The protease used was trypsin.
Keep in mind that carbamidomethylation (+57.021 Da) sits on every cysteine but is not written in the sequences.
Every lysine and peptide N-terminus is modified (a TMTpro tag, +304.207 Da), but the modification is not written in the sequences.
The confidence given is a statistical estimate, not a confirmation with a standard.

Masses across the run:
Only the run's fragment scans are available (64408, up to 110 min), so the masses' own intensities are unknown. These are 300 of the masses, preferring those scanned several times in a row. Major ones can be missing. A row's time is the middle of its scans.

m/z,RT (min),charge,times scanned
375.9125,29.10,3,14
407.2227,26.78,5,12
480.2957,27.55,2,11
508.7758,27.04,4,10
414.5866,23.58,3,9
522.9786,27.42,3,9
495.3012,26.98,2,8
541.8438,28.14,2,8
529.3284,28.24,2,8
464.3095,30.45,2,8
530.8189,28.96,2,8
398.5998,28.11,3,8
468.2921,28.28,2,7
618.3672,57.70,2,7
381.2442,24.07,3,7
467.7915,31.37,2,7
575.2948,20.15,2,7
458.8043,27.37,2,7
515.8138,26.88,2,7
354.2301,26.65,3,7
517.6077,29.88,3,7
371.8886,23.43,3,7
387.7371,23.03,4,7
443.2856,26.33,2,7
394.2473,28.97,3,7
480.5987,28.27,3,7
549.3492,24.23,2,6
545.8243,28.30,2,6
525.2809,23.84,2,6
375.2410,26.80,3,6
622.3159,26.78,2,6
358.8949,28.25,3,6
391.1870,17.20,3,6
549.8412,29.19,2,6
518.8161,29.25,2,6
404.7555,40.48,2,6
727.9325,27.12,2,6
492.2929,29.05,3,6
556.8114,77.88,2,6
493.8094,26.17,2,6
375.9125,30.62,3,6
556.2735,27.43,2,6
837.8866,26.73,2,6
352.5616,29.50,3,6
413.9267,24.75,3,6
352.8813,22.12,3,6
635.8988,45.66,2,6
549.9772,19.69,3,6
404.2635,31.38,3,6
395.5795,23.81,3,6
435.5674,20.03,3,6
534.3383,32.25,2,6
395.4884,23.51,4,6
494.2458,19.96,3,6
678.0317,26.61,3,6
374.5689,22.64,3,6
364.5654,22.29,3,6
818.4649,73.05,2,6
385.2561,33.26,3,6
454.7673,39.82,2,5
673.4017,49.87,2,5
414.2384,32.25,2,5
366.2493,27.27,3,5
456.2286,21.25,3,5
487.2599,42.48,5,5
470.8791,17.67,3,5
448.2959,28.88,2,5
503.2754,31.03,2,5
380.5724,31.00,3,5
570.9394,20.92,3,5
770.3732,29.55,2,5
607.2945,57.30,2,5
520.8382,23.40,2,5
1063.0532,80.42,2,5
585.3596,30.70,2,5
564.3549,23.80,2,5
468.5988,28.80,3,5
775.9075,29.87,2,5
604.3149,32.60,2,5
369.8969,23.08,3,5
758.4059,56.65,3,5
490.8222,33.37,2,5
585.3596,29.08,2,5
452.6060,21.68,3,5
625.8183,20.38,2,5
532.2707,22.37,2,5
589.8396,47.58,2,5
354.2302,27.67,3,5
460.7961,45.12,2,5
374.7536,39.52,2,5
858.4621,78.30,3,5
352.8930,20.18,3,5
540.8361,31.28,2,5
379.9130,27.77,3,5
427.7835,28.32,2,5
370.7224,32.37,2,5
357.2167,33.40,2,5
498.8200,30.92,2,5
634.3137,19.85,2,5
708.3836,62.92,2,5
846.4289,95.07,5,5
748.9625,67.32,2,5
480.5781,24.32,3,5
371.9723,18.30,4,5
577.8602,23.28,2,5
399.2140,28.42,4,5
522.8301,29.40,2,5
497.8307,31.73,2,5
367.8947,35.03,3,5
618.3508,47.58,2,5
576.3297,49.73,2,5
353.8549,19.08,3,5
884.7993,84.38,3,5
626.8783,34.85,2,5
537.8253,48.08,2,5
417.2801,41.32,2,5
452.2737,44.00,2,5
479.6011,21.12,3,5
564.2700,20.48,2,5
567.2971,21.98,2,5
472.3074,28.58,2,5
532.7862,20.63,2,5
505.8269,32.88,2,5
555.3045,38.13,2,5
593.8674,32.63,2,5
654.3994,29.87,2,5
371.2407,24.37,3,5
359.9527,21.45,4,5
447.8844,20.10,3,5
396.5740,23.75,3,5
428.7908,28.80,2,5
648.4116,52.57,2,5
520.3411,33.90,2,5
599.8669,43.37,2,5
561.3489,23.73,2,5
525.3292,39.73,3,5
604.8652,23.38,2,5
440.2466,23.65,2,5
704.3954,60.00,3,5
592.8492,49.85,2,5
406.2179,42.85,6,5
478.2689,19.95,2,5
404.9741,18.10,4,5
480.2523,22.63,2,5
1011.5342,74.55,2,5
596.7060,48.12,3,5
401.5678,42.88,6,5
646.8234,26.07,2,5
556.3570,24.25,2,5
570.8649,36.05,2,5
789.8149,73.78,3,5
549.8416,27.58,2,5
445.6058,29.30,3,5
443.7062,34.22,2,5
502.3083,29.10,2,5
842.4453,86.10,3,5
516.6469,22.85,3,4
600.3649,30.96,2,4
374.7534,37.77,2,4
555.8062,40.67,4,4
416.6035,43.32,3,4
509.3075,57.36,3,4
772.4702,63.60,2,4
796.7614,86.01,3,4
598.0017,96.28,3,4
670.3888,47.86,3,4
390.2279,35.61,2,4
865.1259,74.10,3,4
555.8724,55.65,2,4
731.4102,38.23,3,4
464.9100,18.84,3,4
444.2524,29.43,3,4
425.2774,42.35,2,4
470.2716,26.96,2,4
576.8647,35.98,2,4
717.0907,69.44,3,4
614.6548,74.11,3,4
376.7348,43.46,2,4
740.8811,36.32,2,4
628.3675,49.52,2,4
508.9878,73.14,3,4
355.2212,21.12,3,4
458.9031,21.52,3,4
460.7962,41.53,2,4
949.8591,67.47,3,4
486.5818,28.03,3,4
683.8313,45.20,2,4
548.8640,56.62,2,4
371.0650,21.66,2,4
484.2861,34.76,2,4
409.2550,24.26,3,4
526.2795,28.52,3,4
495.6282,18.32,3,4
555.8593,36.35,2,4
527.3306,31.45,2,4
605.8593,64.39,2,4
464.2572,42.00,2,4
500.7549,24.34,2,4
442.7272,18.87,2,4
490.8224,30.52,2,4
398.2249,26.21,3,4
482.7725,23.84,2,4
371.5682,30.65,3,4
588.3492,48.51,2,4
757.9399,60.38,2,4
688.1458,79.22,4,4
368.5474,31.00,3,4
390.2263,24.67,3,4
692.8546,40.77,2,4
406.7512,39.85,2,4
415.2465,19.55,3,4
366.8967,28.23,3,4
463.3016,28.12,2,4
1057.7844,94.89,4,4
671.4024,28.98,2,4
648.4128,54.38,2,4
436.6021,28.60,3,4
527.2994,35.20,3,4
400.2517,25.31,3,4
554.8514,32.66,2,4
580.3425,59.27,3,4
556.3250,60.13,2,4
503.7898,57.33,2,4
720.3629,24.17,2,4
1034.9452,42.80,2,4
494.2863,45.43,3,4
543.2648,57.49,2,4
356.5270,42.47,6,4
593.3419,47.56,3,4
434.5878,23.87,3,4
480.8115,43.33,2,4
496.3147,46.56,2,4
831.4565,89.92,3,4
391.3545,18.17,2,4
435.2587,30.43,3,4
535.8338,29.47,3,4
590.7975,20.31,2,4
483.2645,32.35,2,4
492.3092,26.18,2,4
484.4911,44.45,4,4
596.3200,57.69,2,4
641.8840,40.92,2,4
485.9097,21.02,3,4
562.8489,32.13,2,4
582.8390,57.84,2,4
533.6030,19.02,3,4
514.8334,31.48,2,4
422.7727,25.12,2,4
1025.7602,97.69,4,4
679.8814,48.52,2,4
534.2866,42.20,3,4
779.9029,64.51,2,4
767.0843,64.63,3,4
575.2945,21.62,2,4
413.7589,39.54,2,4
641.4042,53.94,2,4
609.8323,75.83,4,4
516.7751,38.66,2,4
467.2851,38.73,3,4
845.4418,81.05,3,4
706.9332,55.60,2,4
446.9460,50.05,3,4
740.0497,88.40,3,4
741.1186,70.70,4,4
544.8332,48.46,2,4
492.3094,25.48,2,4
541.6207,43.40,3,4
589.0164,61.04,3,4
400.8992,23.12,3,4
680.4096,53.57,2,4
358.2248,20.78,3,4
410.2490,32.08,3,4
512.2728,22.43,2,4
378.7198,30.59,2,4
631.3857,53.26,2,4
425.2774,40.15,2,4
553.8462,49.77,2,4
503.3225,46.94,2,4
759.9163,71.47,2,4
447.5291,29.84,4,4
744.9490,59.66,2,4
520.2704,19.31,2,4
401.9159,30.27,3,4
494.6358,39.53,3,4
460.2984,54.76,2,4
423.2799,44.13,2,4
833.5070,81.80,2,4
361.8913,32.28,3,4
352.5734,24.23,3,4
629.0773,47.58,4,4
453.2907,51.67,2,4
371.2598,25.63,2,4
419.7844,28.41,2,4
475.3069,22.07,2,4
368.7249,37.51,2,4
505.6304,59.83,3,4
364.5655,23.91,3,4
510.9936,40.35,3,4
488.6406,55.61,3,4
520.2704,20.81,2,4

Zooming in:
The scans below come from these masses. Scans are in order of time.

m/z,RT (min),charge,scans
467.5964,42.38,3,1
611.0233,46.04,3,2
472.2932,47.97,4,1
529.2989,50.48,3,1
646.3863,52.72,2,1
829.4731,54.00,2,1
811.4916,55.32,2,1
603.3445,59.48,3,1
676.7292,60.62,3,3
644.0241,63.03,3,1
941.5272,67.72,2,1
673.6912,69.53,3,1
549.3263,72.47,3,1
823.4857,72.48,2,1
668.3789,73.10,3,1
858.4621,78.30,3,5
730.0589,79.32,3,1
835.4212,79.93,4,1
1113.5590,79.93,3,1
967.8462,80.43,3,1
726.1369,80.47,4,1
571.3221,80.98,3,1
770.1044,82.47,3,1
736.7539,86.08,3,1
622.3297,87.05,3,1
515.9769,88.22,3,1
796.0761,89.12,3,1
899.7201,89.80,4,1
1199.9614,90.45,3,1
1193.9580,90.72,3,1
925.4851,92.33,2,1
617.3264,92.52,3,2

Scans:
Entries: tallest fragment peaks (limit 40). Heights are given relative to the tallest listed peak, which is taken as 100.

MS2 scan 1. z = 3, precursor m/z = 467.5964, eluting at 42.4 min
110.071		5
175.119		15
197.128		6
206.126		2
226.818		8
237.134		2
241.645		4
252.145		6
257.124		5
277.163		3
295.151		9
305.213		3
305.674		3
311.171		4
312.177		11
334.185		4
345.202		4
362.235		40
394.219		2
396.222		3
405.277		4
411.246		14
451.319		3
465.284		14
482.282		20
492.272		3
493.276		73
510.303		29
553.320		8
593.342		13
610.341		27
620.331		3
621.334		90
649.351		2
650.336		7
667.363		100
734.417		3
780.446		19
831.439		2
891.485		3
Peak identities: 175.119 is y1 +R, 312.177 is y2 +H, 411.246 is y3 +V, 206.126 is y3^2, 482.282 is y4 +A, 241.645 is y4^2, 553.320 is y5 +A, 277.163 is y5^2, 610.341 is y6 +G, 305.674 is y6^2, 667.363 is y7 +G, 334.185 is y7^2, 780.446 is y8 +I, 362.235 is b1 +G, 493.276 is b2 +M, 621.334 is b3 +Q, 734.417 is b4 +I, 295.151 is y2-17, 394.219 is y3-17, 650.336 is y7-17, 891.485 is y9-17, 831.439 is b6-17, 465.284 is a2, 593.342 is a3, 237.134 is internal VH, 257.124 is internal GGAA, 110.071 is H immonium, 305.213 is intact tag
ID: GMQIGGAAVHR
Chance of being right: 0.99

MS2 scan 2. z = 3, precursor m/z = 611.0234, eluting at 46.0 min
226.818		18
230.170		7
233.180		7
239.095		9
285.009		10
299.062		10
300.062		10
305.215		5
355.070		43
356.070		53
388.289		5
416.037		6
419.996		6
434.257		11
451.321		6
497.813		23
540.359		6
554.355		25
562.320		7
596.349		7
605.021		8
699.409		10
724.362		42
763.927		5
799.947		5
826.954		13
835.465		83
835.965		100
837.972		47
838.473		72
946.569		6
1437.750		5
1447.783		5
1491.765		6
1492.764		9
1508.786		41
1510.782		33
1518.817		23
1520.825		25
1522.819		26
Peak identities: 724.362 is y6, 699.409 is y9^2 +QKL, 434.257 is b1 +E, 562.320 is b2 +Q, 497.813 is b3^2 +K, 554.355 is b4^2 +L, 605.021 is p-18^3, 305.215 is intact tag
ID: EQKLPTTSYR
Chance of being right: 0.90

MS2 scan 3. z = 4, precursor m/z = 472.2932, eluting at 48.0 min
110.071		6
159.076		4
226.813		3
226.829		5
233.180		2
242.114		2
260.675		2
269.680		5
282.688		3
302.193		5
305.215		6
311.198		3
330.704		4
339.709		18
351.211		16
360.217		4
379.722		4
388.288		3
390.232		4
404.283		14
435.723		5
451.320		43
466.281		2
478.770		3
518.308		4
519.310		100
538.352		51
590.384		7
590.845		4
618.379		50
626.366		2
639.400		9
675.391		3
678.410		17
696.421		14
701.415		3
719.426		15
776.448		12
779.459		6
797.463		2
Peak identities: -
ID: no peptide assigned

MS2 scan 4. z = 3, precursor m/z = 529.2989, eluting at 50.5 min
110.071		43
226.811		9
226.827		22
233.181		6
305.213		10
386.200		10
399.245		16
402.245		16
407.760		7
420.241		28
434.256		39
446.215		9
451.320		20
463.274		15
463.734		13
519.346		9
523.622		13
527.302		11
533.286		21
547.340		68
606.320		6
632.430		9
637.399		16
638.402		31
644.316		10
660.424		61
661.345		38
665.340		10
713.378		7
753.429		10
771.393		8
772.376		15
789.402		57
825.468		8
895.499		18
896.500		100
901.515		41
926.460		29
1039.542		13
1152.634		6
Peak identities: 402.245 is y4, 533.286 is y5 +M, 661.345 is y6 +Q, 789.402 is y7 +Q, 926.460 is y8 +H, 463.734 is y8^2, 1039.542 is y9 +I, 1152.634 is y10 +I, 434.256 is b1 +E, 547.340 is b2 +I, 660.424 is b3 +I, 399.245 is b4^2 +H, 463.274 is b5^2 +Q, 527.302 is b6^2 +Q, 644.316 is y6-17, 772.376 is y7-17, 519.346 is a2, 632.430 is a3, 523.622 is p-17^3, 110.071 is H immonium, 305.213 is intact tag
ID: EIIHQQMGGLR
Chance of being right: 0.99

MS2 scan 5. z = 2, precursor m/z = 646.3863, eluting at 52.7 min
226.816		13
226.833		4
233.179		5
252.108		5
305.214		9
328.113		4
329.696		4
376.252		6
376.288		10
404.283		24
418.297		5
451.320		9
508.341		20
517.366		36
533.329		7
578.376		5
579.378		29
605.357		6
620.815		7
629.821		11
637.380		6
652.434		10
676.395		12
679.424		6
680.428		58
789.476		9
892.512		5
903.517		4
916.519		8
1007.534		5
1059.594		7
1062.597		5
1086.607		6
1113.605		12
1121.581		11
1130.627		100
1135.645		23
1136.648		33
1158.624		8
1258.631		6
Peak identities: 916.519 is y8, 376.252 is b1 +A, 605.357 is b3 +QT, 676.395 is b4 +A, 789.476 is b5 +L, 903.517 is b6 +N, 637.380 is p-18^2, 305.214 is intact tag
ID: AQTALNTLR
Chance of being right: 0.90

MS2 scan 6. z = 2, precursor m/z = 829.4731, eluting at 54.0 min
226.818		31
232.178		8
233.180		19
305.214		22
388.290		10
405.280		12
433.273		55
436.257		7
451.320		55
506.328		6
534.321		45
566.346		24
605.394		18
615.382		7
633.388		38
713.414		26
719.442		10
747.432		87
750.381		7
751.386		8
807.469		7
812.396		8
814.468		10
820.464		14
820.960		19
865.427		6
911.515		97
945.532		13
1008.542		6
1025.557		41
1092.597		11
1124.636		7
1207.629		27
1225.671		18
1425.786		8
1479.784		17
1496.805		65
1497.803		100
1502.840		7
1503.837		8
Peak identities: 451.320 is y1 +K, 566.346 is y2 +D, 713.414 is y3 +F, 814.468 is y4 +T, 911.515 is y5 +P, 1025.557 is y6 +N, 1124.636 is y7 +V, 1225.671 is y8 +T, 433.273 is b1 +Q, 534.321 is b2 +T, 633.388 is b3 +V, 747.432 is b4 +N, 945.532 is b6 +PT, 1092.597 is b7 +F, 1207.629 is b8 +D, 615.382 is b3-18, 405.280 is a1, 506.328 is a2, 605.394 is a3, 719.442 is a4, 820.464 is p-18^2, 820.960 is p-17^2, 305.214 is intact tag
ID: QTVNPTFDK
Chance of being right: 0.99

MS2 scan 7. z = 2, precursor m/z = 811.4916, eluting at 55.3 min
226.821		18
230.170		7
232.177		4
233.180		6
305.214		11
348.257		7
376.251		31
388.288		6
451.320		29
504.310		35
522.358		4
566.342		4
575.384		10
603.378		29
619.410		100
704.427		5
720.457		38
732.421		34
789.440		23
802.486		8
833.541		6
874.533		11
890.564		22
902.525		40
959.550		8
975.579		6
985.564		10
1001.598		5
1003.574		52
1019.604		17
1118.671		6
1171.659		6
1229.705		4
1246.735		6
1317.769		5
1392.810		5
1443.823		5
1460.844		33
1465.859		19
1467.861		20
Peak identities: 451.320 is y1 +K, 522.358 is y2 +A, 619.410 is y3 +P, 720.457 is y4 +T, 833.541 is y5 +L, 890.564 is y6 +G, 1019.604 is y7 +E, 1118.671 is y8 +V, 1246.735 is y9 +Q, 376.251 is b1 +A, 504.310 is b2 +Q, 603.378 is b3 +V, 732.421 is b4 +E, 789.440 is b5 +G, 902.525 is b6 +L, 1003.574 is b7 +T, 1171.659 is b9 +PA, 1001.598 is y7-18, 1229.705 is y9-17, 985.564 is b7-18, 348.257 is a1, 575.384 is a3, 704.427 is a4, 874.533 is a6, 975.579 is a7, 802.486 is p-18^2, 305.214 is intact tag
ID: AQVEGLTPAK
Chance of being right: 0.99

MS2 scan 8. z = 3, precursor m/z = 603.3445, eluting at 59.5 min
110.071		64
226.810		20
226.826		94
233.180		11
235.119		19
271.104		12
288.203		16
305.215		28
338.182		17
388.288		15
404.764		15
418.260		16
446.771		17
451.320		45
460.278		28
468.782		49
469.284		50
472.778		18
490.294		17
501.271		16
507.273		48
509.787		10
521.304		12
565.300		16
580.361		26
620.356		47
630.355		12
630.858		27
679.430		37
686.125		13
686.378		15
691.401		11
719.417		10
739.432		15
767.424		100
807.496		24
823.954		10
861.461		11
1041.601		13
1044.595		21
Peak identities: 451.320 is y1 +K, 580.361 is y2 +E, 679.430 is y3 +V, 807.496 is y4 +Q, 472.778 is y5^2 +H, 1041.601 is y6 +P, 521.304 is y6^2, 507.273 is b2 +SD, 620.356 is b3 +L, 767.424 is b4 +F, 501.271 is b6^2 +PH, 565.300 is b7^2 +Q, 739.432 is a4, 235.119 is internal PH, 110.071 is H immonium, 305.215 is intact tag
ID: SDLFPHQVEK
Chance of being right: 0.99

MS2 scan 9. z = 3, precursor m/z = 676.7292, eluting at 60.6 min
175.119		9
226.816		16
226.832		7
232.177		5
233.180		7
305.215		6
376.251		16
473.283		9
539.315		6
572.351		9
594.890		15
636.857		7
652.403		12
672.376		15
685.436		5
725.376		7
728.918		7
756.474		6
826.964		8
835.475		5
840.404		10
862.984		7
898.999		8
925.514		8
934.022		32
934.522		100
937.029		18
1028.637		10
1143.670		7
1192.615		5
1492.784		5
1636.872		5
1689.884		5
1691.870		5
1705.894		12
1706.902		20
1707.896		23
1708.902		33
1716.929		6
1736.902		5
Peak identities: 175.119 is y1 +R, 473.283 is y5, 572.351 is y6 +V, 685.436 is y7 +I, 756.474 is y8 +A, 594.890 is y9^2 +K, 652.403 is y10^2 +D, 826.964 is y13^2 +YAD, 376.251 is b1 +A, 539.315 is b2 +Y, 725.376 is b4 +AD, 840.404 is b5 +D, 636.857 is b6^2 +K, 672.376 is b7^2 +A, 728.918 is b8^2 +I, 835.475 is b11^2 +VGG, 305.215 is intact tag
ID: AYADDKAIVGGIAR
Chance of being right: 0.99

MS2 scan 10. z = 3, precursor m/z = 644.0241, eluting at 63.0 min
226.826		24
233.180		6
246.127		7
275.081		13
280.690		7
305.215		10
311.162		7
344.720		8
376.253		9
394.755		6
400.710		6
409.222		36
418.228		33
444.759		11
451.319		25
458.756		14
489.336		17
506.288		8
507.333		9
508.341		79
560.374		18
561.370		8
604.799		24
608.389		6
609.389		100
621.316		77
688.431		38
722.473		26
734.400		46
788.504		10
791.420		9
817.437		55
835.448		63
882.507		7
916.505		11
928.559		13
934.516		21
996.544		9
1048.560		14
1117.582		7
Peak identities: 451.319 is y1 +K, 508.341 is y2 +G, 609.389 is y3 +T, 722.473 is y4 +L, 882.507 is y5 +C, 996.544 is y6 +N, 506.288 is b2 +SN, 621.316 is b3 +D, 734.400 is b4 +L, 835.448 is b5 +T, 934.516 is b6 +V, 1048.560 is b7 +N, 817.437 is b5-18, 916.505 is b6-18, 275.081 is internal NC, 305.215 is intact tag
ID: SNDLTVNCLTGK
Chance of being right: 0.99

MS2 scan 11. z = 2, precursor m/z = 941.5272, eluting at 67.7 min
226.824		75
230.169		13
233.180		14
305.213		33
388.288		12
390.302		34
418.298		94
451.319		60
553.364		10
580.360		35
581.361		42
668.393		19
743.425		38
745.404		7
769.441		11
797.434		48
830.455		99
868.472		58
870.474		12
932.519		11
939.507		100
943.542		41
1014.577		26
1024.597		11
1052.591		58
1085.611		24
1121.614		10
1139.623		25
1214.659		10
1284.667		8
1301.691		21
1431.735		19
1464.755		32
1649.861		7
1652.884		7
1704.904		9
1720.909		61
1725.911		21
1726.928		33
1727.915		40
Peak identities: 451.319 is y1 +K, 580.360 is y2 +E, 743.425 is y3 +Y, 830.455 is y4 +S, 943.542 is y5 +I, 1014.577 is y6 +A, 1085.611 is y7 +A, 1214.659 is y8 +E, 1301.691 is y9 +S, 1464.755 is y10 +Y, 418.298 is b1 +L, 581.361 is b2 +Y, 668.393 is b3 +S, 797.434 is b4 +E, 868.472 is b5 +A, 939.507 is b6 +A, 1052.591 is b7 +I, 1139.623 is b8 +S, 1431.735 is b10 +YE, 1121.614 is b8-18, 1284.667 is b9-18, 390.302 is a1, 553.364 is a2, 769.441 is a4, 1024.597 is a7, 932.519 is p-18^2, 305.213 is intact tag
ID: LYSEAAISYEK
Chance of being right: 0.99

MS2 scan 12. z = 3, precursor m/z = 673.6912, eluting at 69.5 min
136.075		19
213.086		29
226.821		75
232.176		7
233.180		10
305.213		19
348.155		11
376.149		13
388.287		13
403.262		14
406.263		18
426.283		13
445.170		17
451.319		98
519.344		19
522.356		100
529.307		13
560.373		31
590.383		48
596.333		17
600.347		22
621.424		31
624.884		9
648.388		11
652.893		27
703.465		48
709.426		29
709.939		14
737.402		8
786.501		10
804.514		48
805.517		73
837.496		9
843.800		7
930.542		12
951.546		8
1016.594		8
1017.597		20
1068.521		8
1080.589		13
Peak identities: 529.307 is y5, 600.347 is y6 +A, 737.402 is y7 +H, 1068.521 is y9 +EW[Oxidation], 596.333 is b3 +GYA, 709.426 is b4 +L, 951.546 is b6 +LE, 1080.589 is b7 +E, 136.075 is Y immonium, 305.213 is intact tag
ID: GYALLEEW[Oxidation]HAAPSVR
Chance of being right: 0.40

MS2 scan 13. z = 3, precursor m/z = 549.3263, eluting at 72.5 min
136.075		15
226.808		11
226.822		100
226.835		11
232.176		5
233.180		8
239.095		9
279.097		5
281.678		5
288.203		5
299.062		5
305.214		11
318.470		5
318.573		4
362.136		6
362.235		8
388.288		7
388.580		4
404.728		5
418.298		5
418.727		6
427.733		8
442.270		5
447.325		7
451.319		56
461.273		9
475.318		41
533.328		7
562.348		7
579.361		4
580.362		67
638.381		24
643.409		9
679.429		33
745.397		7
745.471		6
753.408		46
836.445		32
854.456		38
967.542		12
Peak identities: 451.319 is y1 +K, 580.362 is y2 +E, 679.429 is y3 +V, 362.235 is b1 +G, 475.318 is b2 +I, 638.381 is b3 +Y, 753.408 is b4 +D, 854.456 is b5 +T, 967.542 is b6 +L, 562.348 is y2-18, 281.678 is y2-18^2, 836.445 is b5-18, 447.325 is a2, 279.097 is internal YD, 136.075 is Y immonium, 305.214 is intact tag
ID: GIYDTLVEK
Chance of being right: 0.99

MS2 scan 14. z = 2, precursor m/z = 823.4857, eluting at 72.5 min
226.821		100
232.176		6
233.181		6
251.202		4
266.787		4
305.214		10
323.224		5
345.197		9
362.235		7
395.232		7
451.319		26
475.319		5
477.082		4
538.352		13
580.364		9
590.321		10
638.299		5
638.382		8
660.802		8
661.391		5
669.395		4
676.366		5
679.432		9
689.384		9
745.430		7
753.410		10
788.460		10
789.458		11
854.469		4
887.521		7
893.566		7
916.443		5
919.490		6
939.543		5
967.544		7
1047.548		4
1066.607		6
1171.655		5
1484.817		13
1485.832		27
Same neutral mass as scan 13, in a different charge state and at about the same time. Recurring here: scan 13's b2, b3, b4, b5, b6, y1, y2 and y3.
Peak identities: 451.319 is y1 +K, 580.364 is y2 +E, 679.432 is y3 +V, 893.566 is y5 +TL, 1171.655 is y7 +YD, 362.235 is b1 +G, 475.319 is b2 +I, 638.382 is b3 +Y, 753.410 is b4 +D, 854.469 is b5 +T, 967.544 is b6 +L, 1066.607 is b7 +V, 939.543 is a6, 305.214 is intact tag
ID: GIYDTLVEK
Chance of being right: 0.99

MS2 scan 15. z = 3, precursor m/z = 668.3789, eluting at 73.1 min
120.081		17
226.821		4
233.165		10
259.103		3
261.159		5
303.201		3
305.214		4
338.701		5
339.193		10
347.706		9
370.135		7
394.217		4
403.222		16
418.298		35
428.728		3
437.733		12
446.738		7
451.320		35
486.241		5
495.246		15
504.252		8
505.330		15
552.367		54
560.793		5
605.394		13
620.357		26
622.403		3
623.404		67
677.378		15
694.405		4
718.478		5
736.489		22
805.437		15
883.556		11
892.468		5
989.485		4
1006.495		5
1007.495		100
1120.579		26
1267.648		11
Peak identities: 451.320 is y1 +K, 552.367 is y2 +T, 623.404 is y3 +A, 736.489 is y4 +I, 883.556 is y5 +F, 418.298 is b1 +I, 505.330 is b2 +S, 620.357 is b3 +D, 677.378 is b4 +G, 805.437 is b5 +Q, 892.468 is b6 +S, 1007.495 is b7 +D, 1120.579 is b8 +I, 1267.648 is b9 +F, 605.394 is y3-18, 303.201 is y3-18^2, 718.478 is y4-18, 989.485 is b7-18, 233.165 is internal IF-28, 261.159 is internal IF, 120.081 is F immonium, 305.214 is intact tag
ID: ISDGQSDIFIATK
Chance of being right: 0.99

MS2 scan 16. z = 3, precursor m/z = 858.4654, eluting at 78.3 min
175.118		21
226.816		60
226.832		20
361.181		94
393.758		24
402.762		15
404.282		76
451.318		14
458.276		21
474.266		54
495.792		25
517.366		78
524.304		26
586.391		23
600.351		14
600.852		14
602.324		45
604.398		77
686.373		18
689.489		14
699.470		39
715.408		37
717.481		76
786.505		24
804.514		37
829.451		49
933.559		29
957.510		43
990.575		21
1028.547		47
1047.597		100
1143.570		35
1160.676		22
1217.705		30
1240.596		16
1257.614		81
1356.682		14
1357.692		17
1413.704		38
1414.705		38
Peak identities: 175.118 is y1 +R, 361.181 is y3 +GE, 474.266 is y4 +I, 602.324 is y5 +Q, 715.408 is y6 +L, 829.451 is y7 +N, 957.510 is y8 +Q, 1028.547 is y9 +A, 1143.570 is y10 +D, 1257.614 is y11 +N, 1356.682 is y12 +V, 1413.704 is y13 +G, 404.282 is b1 +V, 517.366 is b2 +I, 604.398 is b3 +S, 717.481 is b4 +I, 804.514 is b5 +S, 933.559 is b6 +E, 990.575 is b7 +G, 1047.597 is b8 +G, 1160.676 is b9 +L, 1217.705 is b10 +G, 1240.596 is y11-17, 586.391 is b3-18, 699.470 is b4-18, 786.505 is b5-18, 689.489 is a4, 1357.692 is y12 13C, 1414.705 is y13 13C
ID: VISISEGGLGVNDAQNLQIGER
Chance of being right: 0.99

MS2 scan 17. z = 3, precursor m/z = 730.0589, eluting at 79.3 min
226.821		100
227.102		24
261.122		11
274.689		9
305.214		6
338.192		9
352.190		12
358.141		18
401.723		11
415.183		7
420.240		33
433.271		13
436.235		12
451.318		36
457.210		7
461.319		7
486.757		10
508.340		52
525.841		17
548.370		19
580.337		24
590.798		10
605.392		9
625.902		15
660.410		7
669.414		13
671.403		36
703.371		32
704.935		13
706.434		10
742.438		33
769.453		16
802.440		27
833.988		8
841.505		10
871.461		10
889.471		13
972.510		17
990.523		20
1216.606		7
Peak identities: 451.318 is y1 +K, 508.340 is y2 +G, 671.403 is y3 +Y, 742.438 is y4 +A, 841.505 is y5 +V, 420.240 is b1 +D, 703.371 is b3 +PW, 802.440 is b4 +V, 889.471 is b5 +S, 990.523 is b6 +T, 1216.606 is b8 +PE, 871.461 is b5-18, 972.510 is b6-18, 227.102 is internal PE, 358.141 is internal PEM, 415.183 is internal STPE, 457.210 is internal PEMV, 305.214 is intact tag
ID: DPWVSTPEMVAYGK
Chance of being right: 0.99

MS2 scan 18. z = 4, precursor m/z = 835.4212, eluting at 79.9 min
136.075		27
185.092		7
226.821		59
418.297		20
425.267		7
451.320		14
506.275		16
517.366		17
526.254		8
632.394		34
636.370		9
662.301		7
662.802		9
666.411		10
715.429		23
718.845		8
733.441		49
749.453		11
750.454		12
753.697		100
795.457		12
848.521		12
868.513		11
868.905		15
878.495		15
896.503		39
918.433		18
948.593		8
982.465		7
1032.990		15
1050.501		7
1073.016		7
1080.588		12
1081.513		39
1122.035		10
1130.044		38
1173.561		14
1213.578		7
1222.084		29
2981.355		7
Peak identities: 506.275 is y4, 1050.501 is y9, 662.301 is y12^2 +GTD, 718.845 is y13^2 +L, 868.905 is y15^2 +NW, 918.433 is y16^2 +V, 982.465 is y17^2 +Q, 1032.990 is y18^2 +T, 1081.513 is y19^2 +P, 1130.044 is y20^2 +P, 753.697 is y20^3, 1173.561 is y21^2 +S, 1222.084 is y22^2 +P, 418.297 is b1 +L, 517.366 is b2 +V, 632.394 is b3 +D, 733.441 is b4 +T, 896.503 is b5 +Y, 1080.588 is b7 +PS, 1213.578 is y22-17^2, 715.429 is b4-18, 878.495 is b5-18, 868.513 is a5, 185.092 is internal PS, 136.075 is Y immonium, 662.802 is y12^2 13C
ID: LVDTYPSPPTQVNWLGTDESGRDVMTR
Chance of being right: 0.99
Probable co-eluting peptide: TVMIVVSDSQETIENTK (3+, m/z 834.79): 451.320 is y1, 636.370 is b3, 666.411 is y3, 749.453 is b4, 795.457 is y4, 848.521 is b5

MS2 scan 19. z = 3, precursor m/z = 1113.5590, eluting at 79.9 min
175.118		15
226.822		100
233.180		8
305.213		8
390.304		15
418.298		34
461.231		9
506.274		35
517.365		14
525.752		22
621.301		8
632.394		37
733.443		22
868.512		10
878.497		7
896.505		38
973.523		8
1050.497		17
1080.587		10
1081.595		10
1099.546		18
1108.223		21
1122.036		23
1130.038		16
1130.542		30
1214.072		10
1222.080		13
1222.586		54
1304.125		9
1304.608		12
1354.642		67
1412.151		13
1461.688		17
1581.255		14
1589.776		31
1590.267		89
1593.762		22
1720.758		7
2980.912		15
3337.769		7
The same neutral mass as scan 18, in a different charge state and at about the same time. The peaks in common include scan 18's b3, b4, b5, b7, y4, y9, y20^2 and y22^2.
Peak identities: 175.118 is y1 +R, 506.274 is y4 +VMT, 621.301 is y5 +D, 461.231 is y8^2 +SGR, 1050.497 is y9 +E, 525.752 is y9^2, 1130.038 is y20^2, 1222.080 is y22^2 +PS, 418.298 is b1 +L, 517.365 is b2 +V, 632.394 is b3 +D, 733.443 is b4 +T, 896.505 is b5 +Y, 1080.587 is b7 +PS, 878.497 is b5-18, 390.304 is a1, 868.512 is a5, 305.213 is intact tag, 1081.595 is b7 13C, 1130.542 is y20^2 13C
ID: LVDTYPSPPTQVNWLGTDESGRDVMTR
Chance of being right: 0.90

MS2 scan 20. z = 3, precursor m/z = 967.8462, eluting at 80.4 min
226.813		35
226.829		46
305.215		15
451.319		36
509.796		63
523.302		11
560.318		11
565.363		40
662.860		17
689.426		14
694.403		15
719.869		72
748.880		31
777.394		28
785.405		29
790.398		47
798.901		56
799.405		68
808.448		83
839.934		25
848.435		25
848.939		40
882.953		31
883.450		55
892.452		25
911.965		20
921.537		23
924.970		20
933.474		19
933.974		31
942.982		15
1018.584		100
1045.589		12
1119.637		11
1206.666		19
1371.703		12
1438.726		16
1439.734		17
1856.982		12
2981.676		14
Peak identities: 451.319 is y1 +K, 565.363 is y2 +N, 694.403 is y3 +E, 808.448 is y5 +GG, 921.537 is y6 +L, 1018.584 is y7 +P, 509.796 is y7^2, 1119.637 is y8 +T, 560.318 is y8^2, 1206.666 is y9 +S, 689.426 is b3 +IRD, 1045.589 is b7, 523.302 is b7^2, 1438.726 is b10 +MFD, 719.869 is b10^2, 798.901 is b12^2 +GT, 848.435 is b13^2 +V, 790.398 is b12-17^2, 839.934 is b13-17^2, 882.953 is b14-18^2, 883.450 is b14-17^2, 933.474 is b15-18^2, 933.974 is b15-17^2, 305.215 is intact tag, 799.405 is b12^2 13C, 848.939 is b13^2 13C, 1439.734 is b10 13C
ID: IRDGLGEMFDGTVSTPLGGENK
Chance of being right: 0.99

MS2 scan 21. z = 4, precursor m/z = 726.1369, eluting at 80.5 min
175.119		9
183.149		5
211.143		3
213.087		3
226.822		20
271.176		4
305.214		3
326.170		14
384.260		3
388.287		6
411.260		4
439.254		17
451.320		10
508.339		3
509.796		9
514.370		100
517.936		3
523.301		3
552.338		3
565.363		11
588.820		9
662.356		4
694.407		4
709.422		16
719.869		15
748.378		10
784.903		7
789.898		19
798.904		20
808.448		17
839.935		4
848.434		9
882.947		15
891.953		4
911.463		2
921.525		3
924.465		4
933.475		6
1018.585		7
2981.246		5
The same neutral mass as scan 20, at another charge and at about the same time. Recurring here: that scan's b13^2, y1, y2, y3, y5, y6, y7 and y7^2.
Peak identities: 451.320 is y1 +K, 565.363 is y2 +N, 694.407 is y3 +E, 808.448 is y5 +GG, 921.525 is y6 +L, 1018.585 is y7 +P, 509.796 is y7^2, 523.301 is b7^2, 588.820 is b8^2 +M, 662.356 is b9^2 +F, 719.869 is b10^2 +D, 748.378 is b11^2 +G, 798.904 is b12^2 +T, 848.434 is b13^2 +V, 891.953 is b14^2 +S, 789.898 is b12-18^2, 882.947 is b14-18^2, 933.475 is b15-18^2, 183.149 is internal PL-28, 211.143 is internal PL, 305.214 is intact tag
ID: IRDGLGEMFDGTVSTPLGGENK
Chance of being right: 0.99

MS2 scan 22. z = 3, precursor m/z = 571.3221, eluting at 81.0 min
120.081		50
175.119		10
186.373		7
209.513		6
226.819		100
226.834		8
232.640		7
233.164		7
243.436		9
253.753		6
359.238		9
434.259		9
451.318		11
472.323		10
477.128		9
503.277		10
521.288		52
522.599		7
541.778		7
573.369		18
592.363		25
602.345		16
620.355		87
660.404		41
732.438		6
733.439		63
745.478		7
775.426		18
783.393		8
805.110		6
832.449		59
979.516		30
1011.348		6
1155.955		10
Peak identities: 175.119 is y1 +R, 359.238 is y3 +AL, 472.323 is y4 +L, 573.369 is y5 +T, 660.404 is y6 +S, 775.426 is y7 +D, 832.449 is y8 +G, 979.516 is y9 +F, 434.259 is b1 +E, 521.288 is b2 +S, 620.355 is b3 +V, 733.439 is b4 +L, 503.277 is b2-18, 602.345 is b3-18, 592.363 is a3, 120.081 is F immonium
ID: ESVLFGDSTLALR
Chance of being right: 0.99

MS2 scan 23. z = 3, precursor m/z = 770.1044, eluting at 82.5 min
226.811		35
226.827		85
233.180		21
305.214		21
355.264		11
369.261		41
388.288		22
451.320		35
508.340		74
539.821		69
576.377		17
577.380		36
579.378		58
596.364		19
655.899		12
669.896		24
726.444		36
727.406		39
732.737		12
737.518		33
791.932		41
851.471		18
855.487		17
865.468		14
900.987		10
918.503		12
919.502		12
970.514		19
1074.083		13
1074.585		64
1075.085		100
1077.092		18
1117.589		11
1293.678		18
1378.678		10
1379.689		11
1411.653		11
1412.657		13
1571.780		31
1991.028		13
Peak identities: 451.320 is y1 +K, 508.340 is y2 +G, 579.378 is y3 +A, 726.444 is y4 +F, 855.487 is y5 +E, 970.514 is y6 +D, 1117.589 is y7 +F, 1571.780 is y11, 737.518 is b1 +K, 369.261 is b1^2, 539.821 is b4^2 +PQ[Deamidated]D, 596.364 is b5^2 +L, 669.896 is b6^2 +F, 727.406 is b7^2 +D, 791.932 is b8^2 +E, 865.468 is b9^2 +F, 900.987 is b10^2 +A, 305.214 is intact tag
ID: KPQ[Deamidated]DLFDEFAGK
Chance of being right: 0.95

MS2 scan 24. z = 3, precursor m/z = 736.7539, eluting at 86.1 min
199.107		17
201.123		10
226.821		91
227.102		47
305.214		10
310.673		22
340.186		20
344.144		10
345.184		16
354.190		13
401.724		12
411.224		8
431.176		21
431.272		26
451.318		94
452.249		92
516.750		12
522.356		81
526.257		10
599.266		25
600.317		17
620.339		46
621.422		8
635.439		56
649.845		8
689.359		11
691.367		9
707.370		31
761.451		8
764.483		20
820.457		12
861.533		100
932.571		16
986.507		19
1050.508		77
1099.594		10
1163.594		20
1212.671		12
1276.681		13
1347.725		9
Peak identities: 451.318 is y1 +K, 522.356 is y2 +A, 635.439 is y3 +L, 764.483 is y4 +E, 861.533 is y5 +P, 431.272 is y5^2, 932.571 is y6 +A, 452.249 is b1 +M[Oxidation], 620.339 is b3 +PA, 707.370 is b4 +S, 820.457 is b5 +L, 1050.508 is b7 +DD, 1163.594 is b8 +L, 1276.681 is b9 +L, 1347.725 is b10 +A, 689.359 is b4-18, 986.507 is b7-64, 1099.594 is b8-64, 1212.671 is b9-64, 199.107 is internal PE-28, 201.123 is internal SL, 227.102 is internal PE, 340.186 is internal PEL, 344.144 is internal LDD, 411.224 is internal LAPE, 431.176 is internal SLDD, 599.266 is internal PASLDD, 305.214 is intact tag
ID: M[Oxidation]PASLDDLLAPELAK
Chance of being right: 0.99

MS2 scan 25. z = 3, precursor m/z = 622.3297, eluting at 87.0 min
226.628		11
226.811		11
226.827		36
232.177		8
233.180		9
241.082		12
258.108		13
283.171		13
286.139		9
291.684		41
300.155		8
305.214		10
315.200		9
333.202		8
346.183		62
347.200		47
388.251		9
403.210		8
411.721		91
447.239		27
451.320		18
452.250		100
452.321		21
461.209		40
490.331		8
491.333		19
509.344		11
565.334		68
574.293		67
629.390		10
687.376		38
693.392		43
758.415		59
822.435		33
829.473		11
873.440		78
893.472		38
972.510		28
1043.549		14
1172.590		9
Peak identities: 346.183 is y3 +NGR, 461.209 is y4 +D, 574.293 is y5 +L, 687.376 is y6 +L, 758.415 is y7 +A, 873.440 is y8 +D, 972.510 is y9 +V, 1043.549 is y10 +A, 1172.590 is y11 +E, 452.250 is b1 +M[Oxidation], 565.334 is b2 +L, 693.392 is b3 +Q, 822.435 is b4 +E, 893.472 is b5 +A, 629.390 is b3-64, 829.473 is b5-64, 258.108 is internal QE, 286.139 is internal AVD, 300.155 is internal EAV, 305.214 is intact tag
ID: M[Oxidation]LQEAVDALLDNGR
Chance of being right: 0.99

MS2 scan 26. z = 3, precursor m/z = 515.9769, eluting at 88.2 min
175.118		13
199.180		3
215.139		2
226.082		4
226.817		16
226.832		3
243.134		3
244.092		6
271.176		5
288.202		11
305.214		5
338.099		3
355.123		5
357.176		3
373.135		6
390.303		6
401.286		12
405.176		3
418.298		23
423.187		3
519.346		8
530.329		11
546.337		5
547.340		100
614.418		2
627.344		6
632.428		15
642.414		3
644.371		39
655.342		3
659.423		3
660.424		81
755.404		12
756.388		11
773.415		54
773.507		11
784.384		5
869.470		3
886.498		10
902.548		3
Peak identities: 175.118 is y1 +R, 288.202 is y2 +L, 401.286 is y3 +I, 530.329 is y4 +E, 644.371 is y5 +N, 773.415 is y6 +E, 886.498 is y7 +I, 418.298 is b1 +L, 547.340 is b2 +E, 660.424 is b3 +L, 773.507 is b4 +I, 902.548 is b5 +E, 271.176 is y2-17, 627.344 is y5-17, 755.404 is y6-18, 756.388 is y6-17, 869.470 is y7-17, 642.414 is b3-18, 390.303 is a1, 519.346 is a2, 632.428 is a3, 215.139 is internal EL-28, 226.082 is internal EN-18, 243.134 is internal EL, 244.092 is internal EN, 355.123 is internal ENE-18, 357.176 is internal IEN, 373.135 is internal ENE, 305.214 is intact tag
ID: LELIENEILR
Chance of being right: 0.99

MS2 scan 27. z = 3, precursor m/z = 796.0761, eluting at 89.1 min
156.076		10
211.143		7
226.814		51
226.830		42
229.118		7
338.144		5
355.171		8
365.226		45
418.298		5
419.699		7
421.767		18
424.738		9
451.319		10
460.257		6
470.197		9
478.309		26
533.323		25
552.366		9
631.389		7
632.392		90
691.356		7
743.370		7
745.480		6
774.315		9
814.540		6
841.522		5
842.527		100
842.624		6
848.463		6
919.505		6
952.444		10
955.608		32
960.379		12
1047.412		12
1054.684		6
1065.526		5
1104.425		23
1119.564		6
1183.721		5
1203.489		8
Peak identities: 952.444 is y9, 1065.526 is y10 +I, 418.298 is b1 +L, 848.463 is b5, 919.505 is b6 +A, 1119.564 is b8-18
ID: LTAEEAMSLAISEAYQGAAR
Chance of being right: 0.90

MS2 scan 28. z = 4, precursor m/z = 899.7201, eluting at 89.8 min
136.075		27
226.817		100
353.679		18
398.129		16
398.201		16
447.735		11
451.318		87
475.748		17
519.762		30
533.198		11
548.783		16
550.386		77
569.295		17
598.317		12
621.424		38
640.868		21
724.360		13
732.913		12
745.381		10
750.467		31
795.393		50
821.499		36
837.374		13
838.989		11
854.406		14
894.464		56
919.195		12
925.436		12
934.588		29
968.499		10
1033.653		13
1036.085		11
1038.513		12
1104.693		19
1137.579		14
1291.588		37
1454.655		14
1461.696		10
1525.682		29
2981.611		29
Peak identities: 451.318 is y1 +K, 550.386 is y2 +V, 621.424 is y3 +A, 750.467 is y4 +E, 821.499 is y5 +A, 934.588 is y6 +I, 1033.653 is y7 +V, 1104.693 is y8 +A, 1036.085 is y18^2, 724.360 is b4, 795.393 is b5 +A, 894.464 is b6 +V, 1291.588 is b11, 1454.655 is b12 +Y, 1525.682 is b13 +A, 1461.696 is b13-64, 136.075 is Y immonium
ID: GM[Oxidation]NTAVGD[Dehydrated]EGGYAPNLGSNAEALAVIAEAVK
Chance of being right: 0.25
Close rivals: GM[Oxidation]NTAVGDE[Dehydrated]GGYAPNLGSNAEALAVIAEAVK (0.15)

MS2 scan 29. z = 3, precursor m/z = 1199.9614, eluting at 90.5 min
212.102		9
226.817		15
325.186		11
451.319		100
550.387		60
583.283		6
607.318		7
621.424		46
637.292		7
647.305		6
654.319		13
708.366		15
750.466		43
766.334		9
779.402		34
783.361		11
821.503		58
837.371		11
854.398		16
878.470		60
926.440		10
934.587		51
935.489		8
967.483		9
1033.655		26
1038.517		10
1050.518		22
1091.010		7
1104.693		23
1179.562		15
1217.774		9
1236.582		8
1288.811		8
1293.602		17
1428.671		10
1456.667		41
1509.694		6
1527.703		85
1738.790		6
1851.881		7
Peak identities: 451.319 is y1 +K, 550.387 is y2 +V, 621.424 is y3 +A, 750.466 is y4 +E, 821.503 is y5 +A, 934.587 is y6 +I, 1033.655 is y7 +V, 1104.693 is y8 +A, 1217.774 is y9 +L, 1288.811 is y10 +A, 607.318 is b3 +GMN, 708.366 is b4 +T, 779.402 is b5 +A, 878.470 is b6 +V, 935.489 is b7 +G, 1050.518 is b8 +D, 1179.562 is b9 +E, 1236.582 is b10 +G, 1293.602 is b11 +G, 1456.667 is b12 +Y, 1527.703 is b13 +A, 1738.790 is b15 +PN, 1851.881 is b16 +L, 1509.694 is b13-18, 1428.671 is a12, 212.102 is internal PN, 325.186 is internal PNL, 583.283 is internal PNLGSN
ID: GMNTAVGDEGGYAPNLGSNAEALAVIAEAVK
Chance of being right: 0.99

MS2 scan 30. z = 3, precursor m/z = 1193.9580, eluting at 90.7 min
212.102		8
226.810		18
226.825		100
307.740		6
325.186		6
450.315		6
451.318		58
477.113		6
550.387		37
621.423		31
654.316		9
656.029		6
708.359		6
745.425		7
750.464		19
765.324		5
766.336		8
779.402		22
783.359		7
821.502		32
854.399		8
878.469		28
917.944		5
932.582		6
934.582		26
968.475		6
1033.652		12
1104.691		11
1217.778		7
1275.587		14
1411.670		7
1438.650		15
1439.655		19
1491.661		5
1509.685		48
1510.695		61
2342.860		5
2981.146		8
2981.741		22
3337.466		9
Compared with scan 29, this peptide measures about 18.01 Da lighter. The peaks in common include scan 29's y2, y3, y4, y5, y6, y7, y8 and y9. Shifted by that mass: scan 29's b11 to 1275.587, b12 to 1438.650, b13 to 1509.685.
Peak identities: 451.318 is y1 +K, 550.387 is y2 +V, 621.423 is y3 +A, 750.464 is y4 +E, 821.502 is y5 +A, 934.582 is y6 +I, 1033.652 is y7 +V, 1104.691 is y8 +A, 1217.778 is y9 +L, 708.359 is b4, 779.402 is b5 +A, 878.469 is b6 +V, 1275.587 is b11, 1438.650 is b12 +Y, 1509.685 is b13 +A, 1491.661 is b13-18, 212.102 is internal PN, 325.186 is internal PNL, 1439.655 is b12 13C, 1510.695 is b13 13C
ID: GMNTAVGD[Dehydrated]EGGYAPNLGSNAEALAVIAEAVK
Chance of being right: 0.60
Close rivals: GMNTAVGDE[Dehydrated]GGYAPNLGSNAEALAVIAEAVK (0.25)

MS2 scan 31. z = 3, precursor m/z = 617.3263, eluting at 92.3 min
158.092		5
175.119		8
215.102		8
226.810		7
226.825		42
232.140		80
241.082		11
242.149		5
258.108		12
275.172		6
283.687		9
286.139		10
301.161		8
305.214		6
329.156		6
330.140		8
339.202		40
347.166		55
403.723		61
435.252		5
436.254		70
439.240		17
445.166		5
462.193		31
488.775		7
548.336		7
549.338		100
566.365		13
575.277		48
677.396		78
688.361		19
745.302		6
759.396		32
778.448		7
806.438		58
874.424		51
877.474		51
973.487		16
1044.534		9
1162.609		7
Peak identities: 175.119 is y1 +R, 232.140 is y2 +G, 347.166 is y3 +N[Deamidated], 462.193 is y4 +D, 575.277 is y5 +L, 688.361 is y6 +L, 759.396 is y7 +A, 874.424 is y8 +D, 973.487 is y9 +V, 1044.534 is y10 +A, 436.254 is b1 +M, 549.338 is b2 +L, 677.396 is b3 +Q, 806.438 is b4 +E, 877.474 is b5 +A, 1162.609 is b8 +VDA, 158.092 is y1-17, 329.156 is y3-18, 330.140 is y3-17, 445.166 is y4-17, 778.448 is a4, 215.102 is internal VD, 242.149 is internal LQ, 258.108 is internal QE, 286.139 is internal AVD, 305.214 is intact tag
ID: MLQEAVDALLDN[Deamidated]GR
Chance of being right: 0.99

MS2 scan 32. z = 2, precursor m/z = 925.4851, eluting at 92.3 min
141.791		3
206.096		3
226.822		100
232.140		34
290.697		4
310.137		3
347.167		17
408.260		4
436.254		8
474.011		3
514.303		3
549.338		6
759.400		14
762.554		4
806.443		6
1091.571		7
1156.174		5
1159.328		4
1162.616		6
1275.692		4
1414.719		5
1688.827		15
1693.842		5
The same neutral mass as scan 31, at another charge and at about the same time. Shared peaks include scan 31's b1, b2, b4, b8, y2, y3 and y7.
Peak identities: 232.140 is y2 +GR, 347.167 is y3 +N[Deamidated], 759.400 is y7, 1414.719 is y13, 436.254 is b1 +M, 549.338 is b2 +L, 806.443 is b4 +QE, 1091.571 is b7 +AVD, 1162.616 is b8 +A, 1275.692 is b9 +L, 408.260 is a1
ID: MLQEAVDALLDN[Deamidated]GR
Chance of being right: 0.99

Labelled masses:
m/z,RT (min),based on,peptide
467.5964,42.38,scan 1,GMQIGGAAVHR
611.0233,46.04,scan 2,EQKLPTTSYR
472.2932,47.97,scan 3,unassigned
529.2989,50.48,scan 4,EIIHQQMGGLR
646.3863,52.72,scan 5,AQTALNTLR
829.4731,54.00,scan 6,QTVNPTFDK
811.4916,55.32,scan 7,AQVEGLTPAK
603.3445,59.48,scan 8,SDLFPHQVEK
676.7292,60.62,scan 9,AYADDKAIVGGIAR
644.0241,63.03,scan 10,SNDLTVNCLTGK
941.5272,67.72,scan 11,LYSEAAISYEK
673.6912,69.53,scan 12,GYALLEEW[Oxidation]HAAPSVR (only a guess)
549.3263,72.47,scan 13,GIYDTLVEK
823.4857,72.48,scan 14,GIYDTLVEK
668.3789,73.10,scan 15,ISDGQSDIFIATK
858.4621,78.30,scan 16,VISISEGGLGVNDAQNLQIGER
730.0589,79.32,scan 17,DPWVSTPEMVAYGK
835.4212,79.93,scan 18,LVDTYPSPPTQVNWLGTDESGRDVMTR
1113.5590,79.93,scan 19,LVDTYPSPPTQVNWLGTDESGRDVMTR
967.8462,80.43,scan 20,IRDGLGEMFDGTVSTPLGGENK
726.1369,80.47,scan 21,IRDGLGEMFDGTVSTPLGGENK
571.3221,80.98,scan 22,ESVLFGDSTLALR
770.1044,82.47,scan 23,KPQ[Deamidated]DLFDEFAGK
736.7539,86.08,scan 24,M[Oxidation]PASLDDLLAPELAK
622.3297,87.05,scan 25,M[Oxidation]LQEAVDALLDNGR
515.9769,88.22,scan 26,LELIENEILR
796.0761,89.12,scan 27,LTAEEAMSLAISEAYQGAAR
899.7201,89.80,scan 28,GM[Oxidation]NTAVGD[Dehydrated]EGGYAPNLGSNAEALAVIAEAVK (only a guess)
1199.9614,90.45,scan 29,GMNTAVGDEGGYAPNLGSNAEALAVIAEAVK
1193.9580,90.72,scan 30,GMNTAVGD[Dehydrated]EGGYAPNLGSNAEALAVIAEAVK (site uncertain)
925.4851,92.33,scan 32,MLQEAVDALLDN[Deamidated]GR
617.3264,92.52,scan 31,MLQEAVDALLDN[Deamidated]GR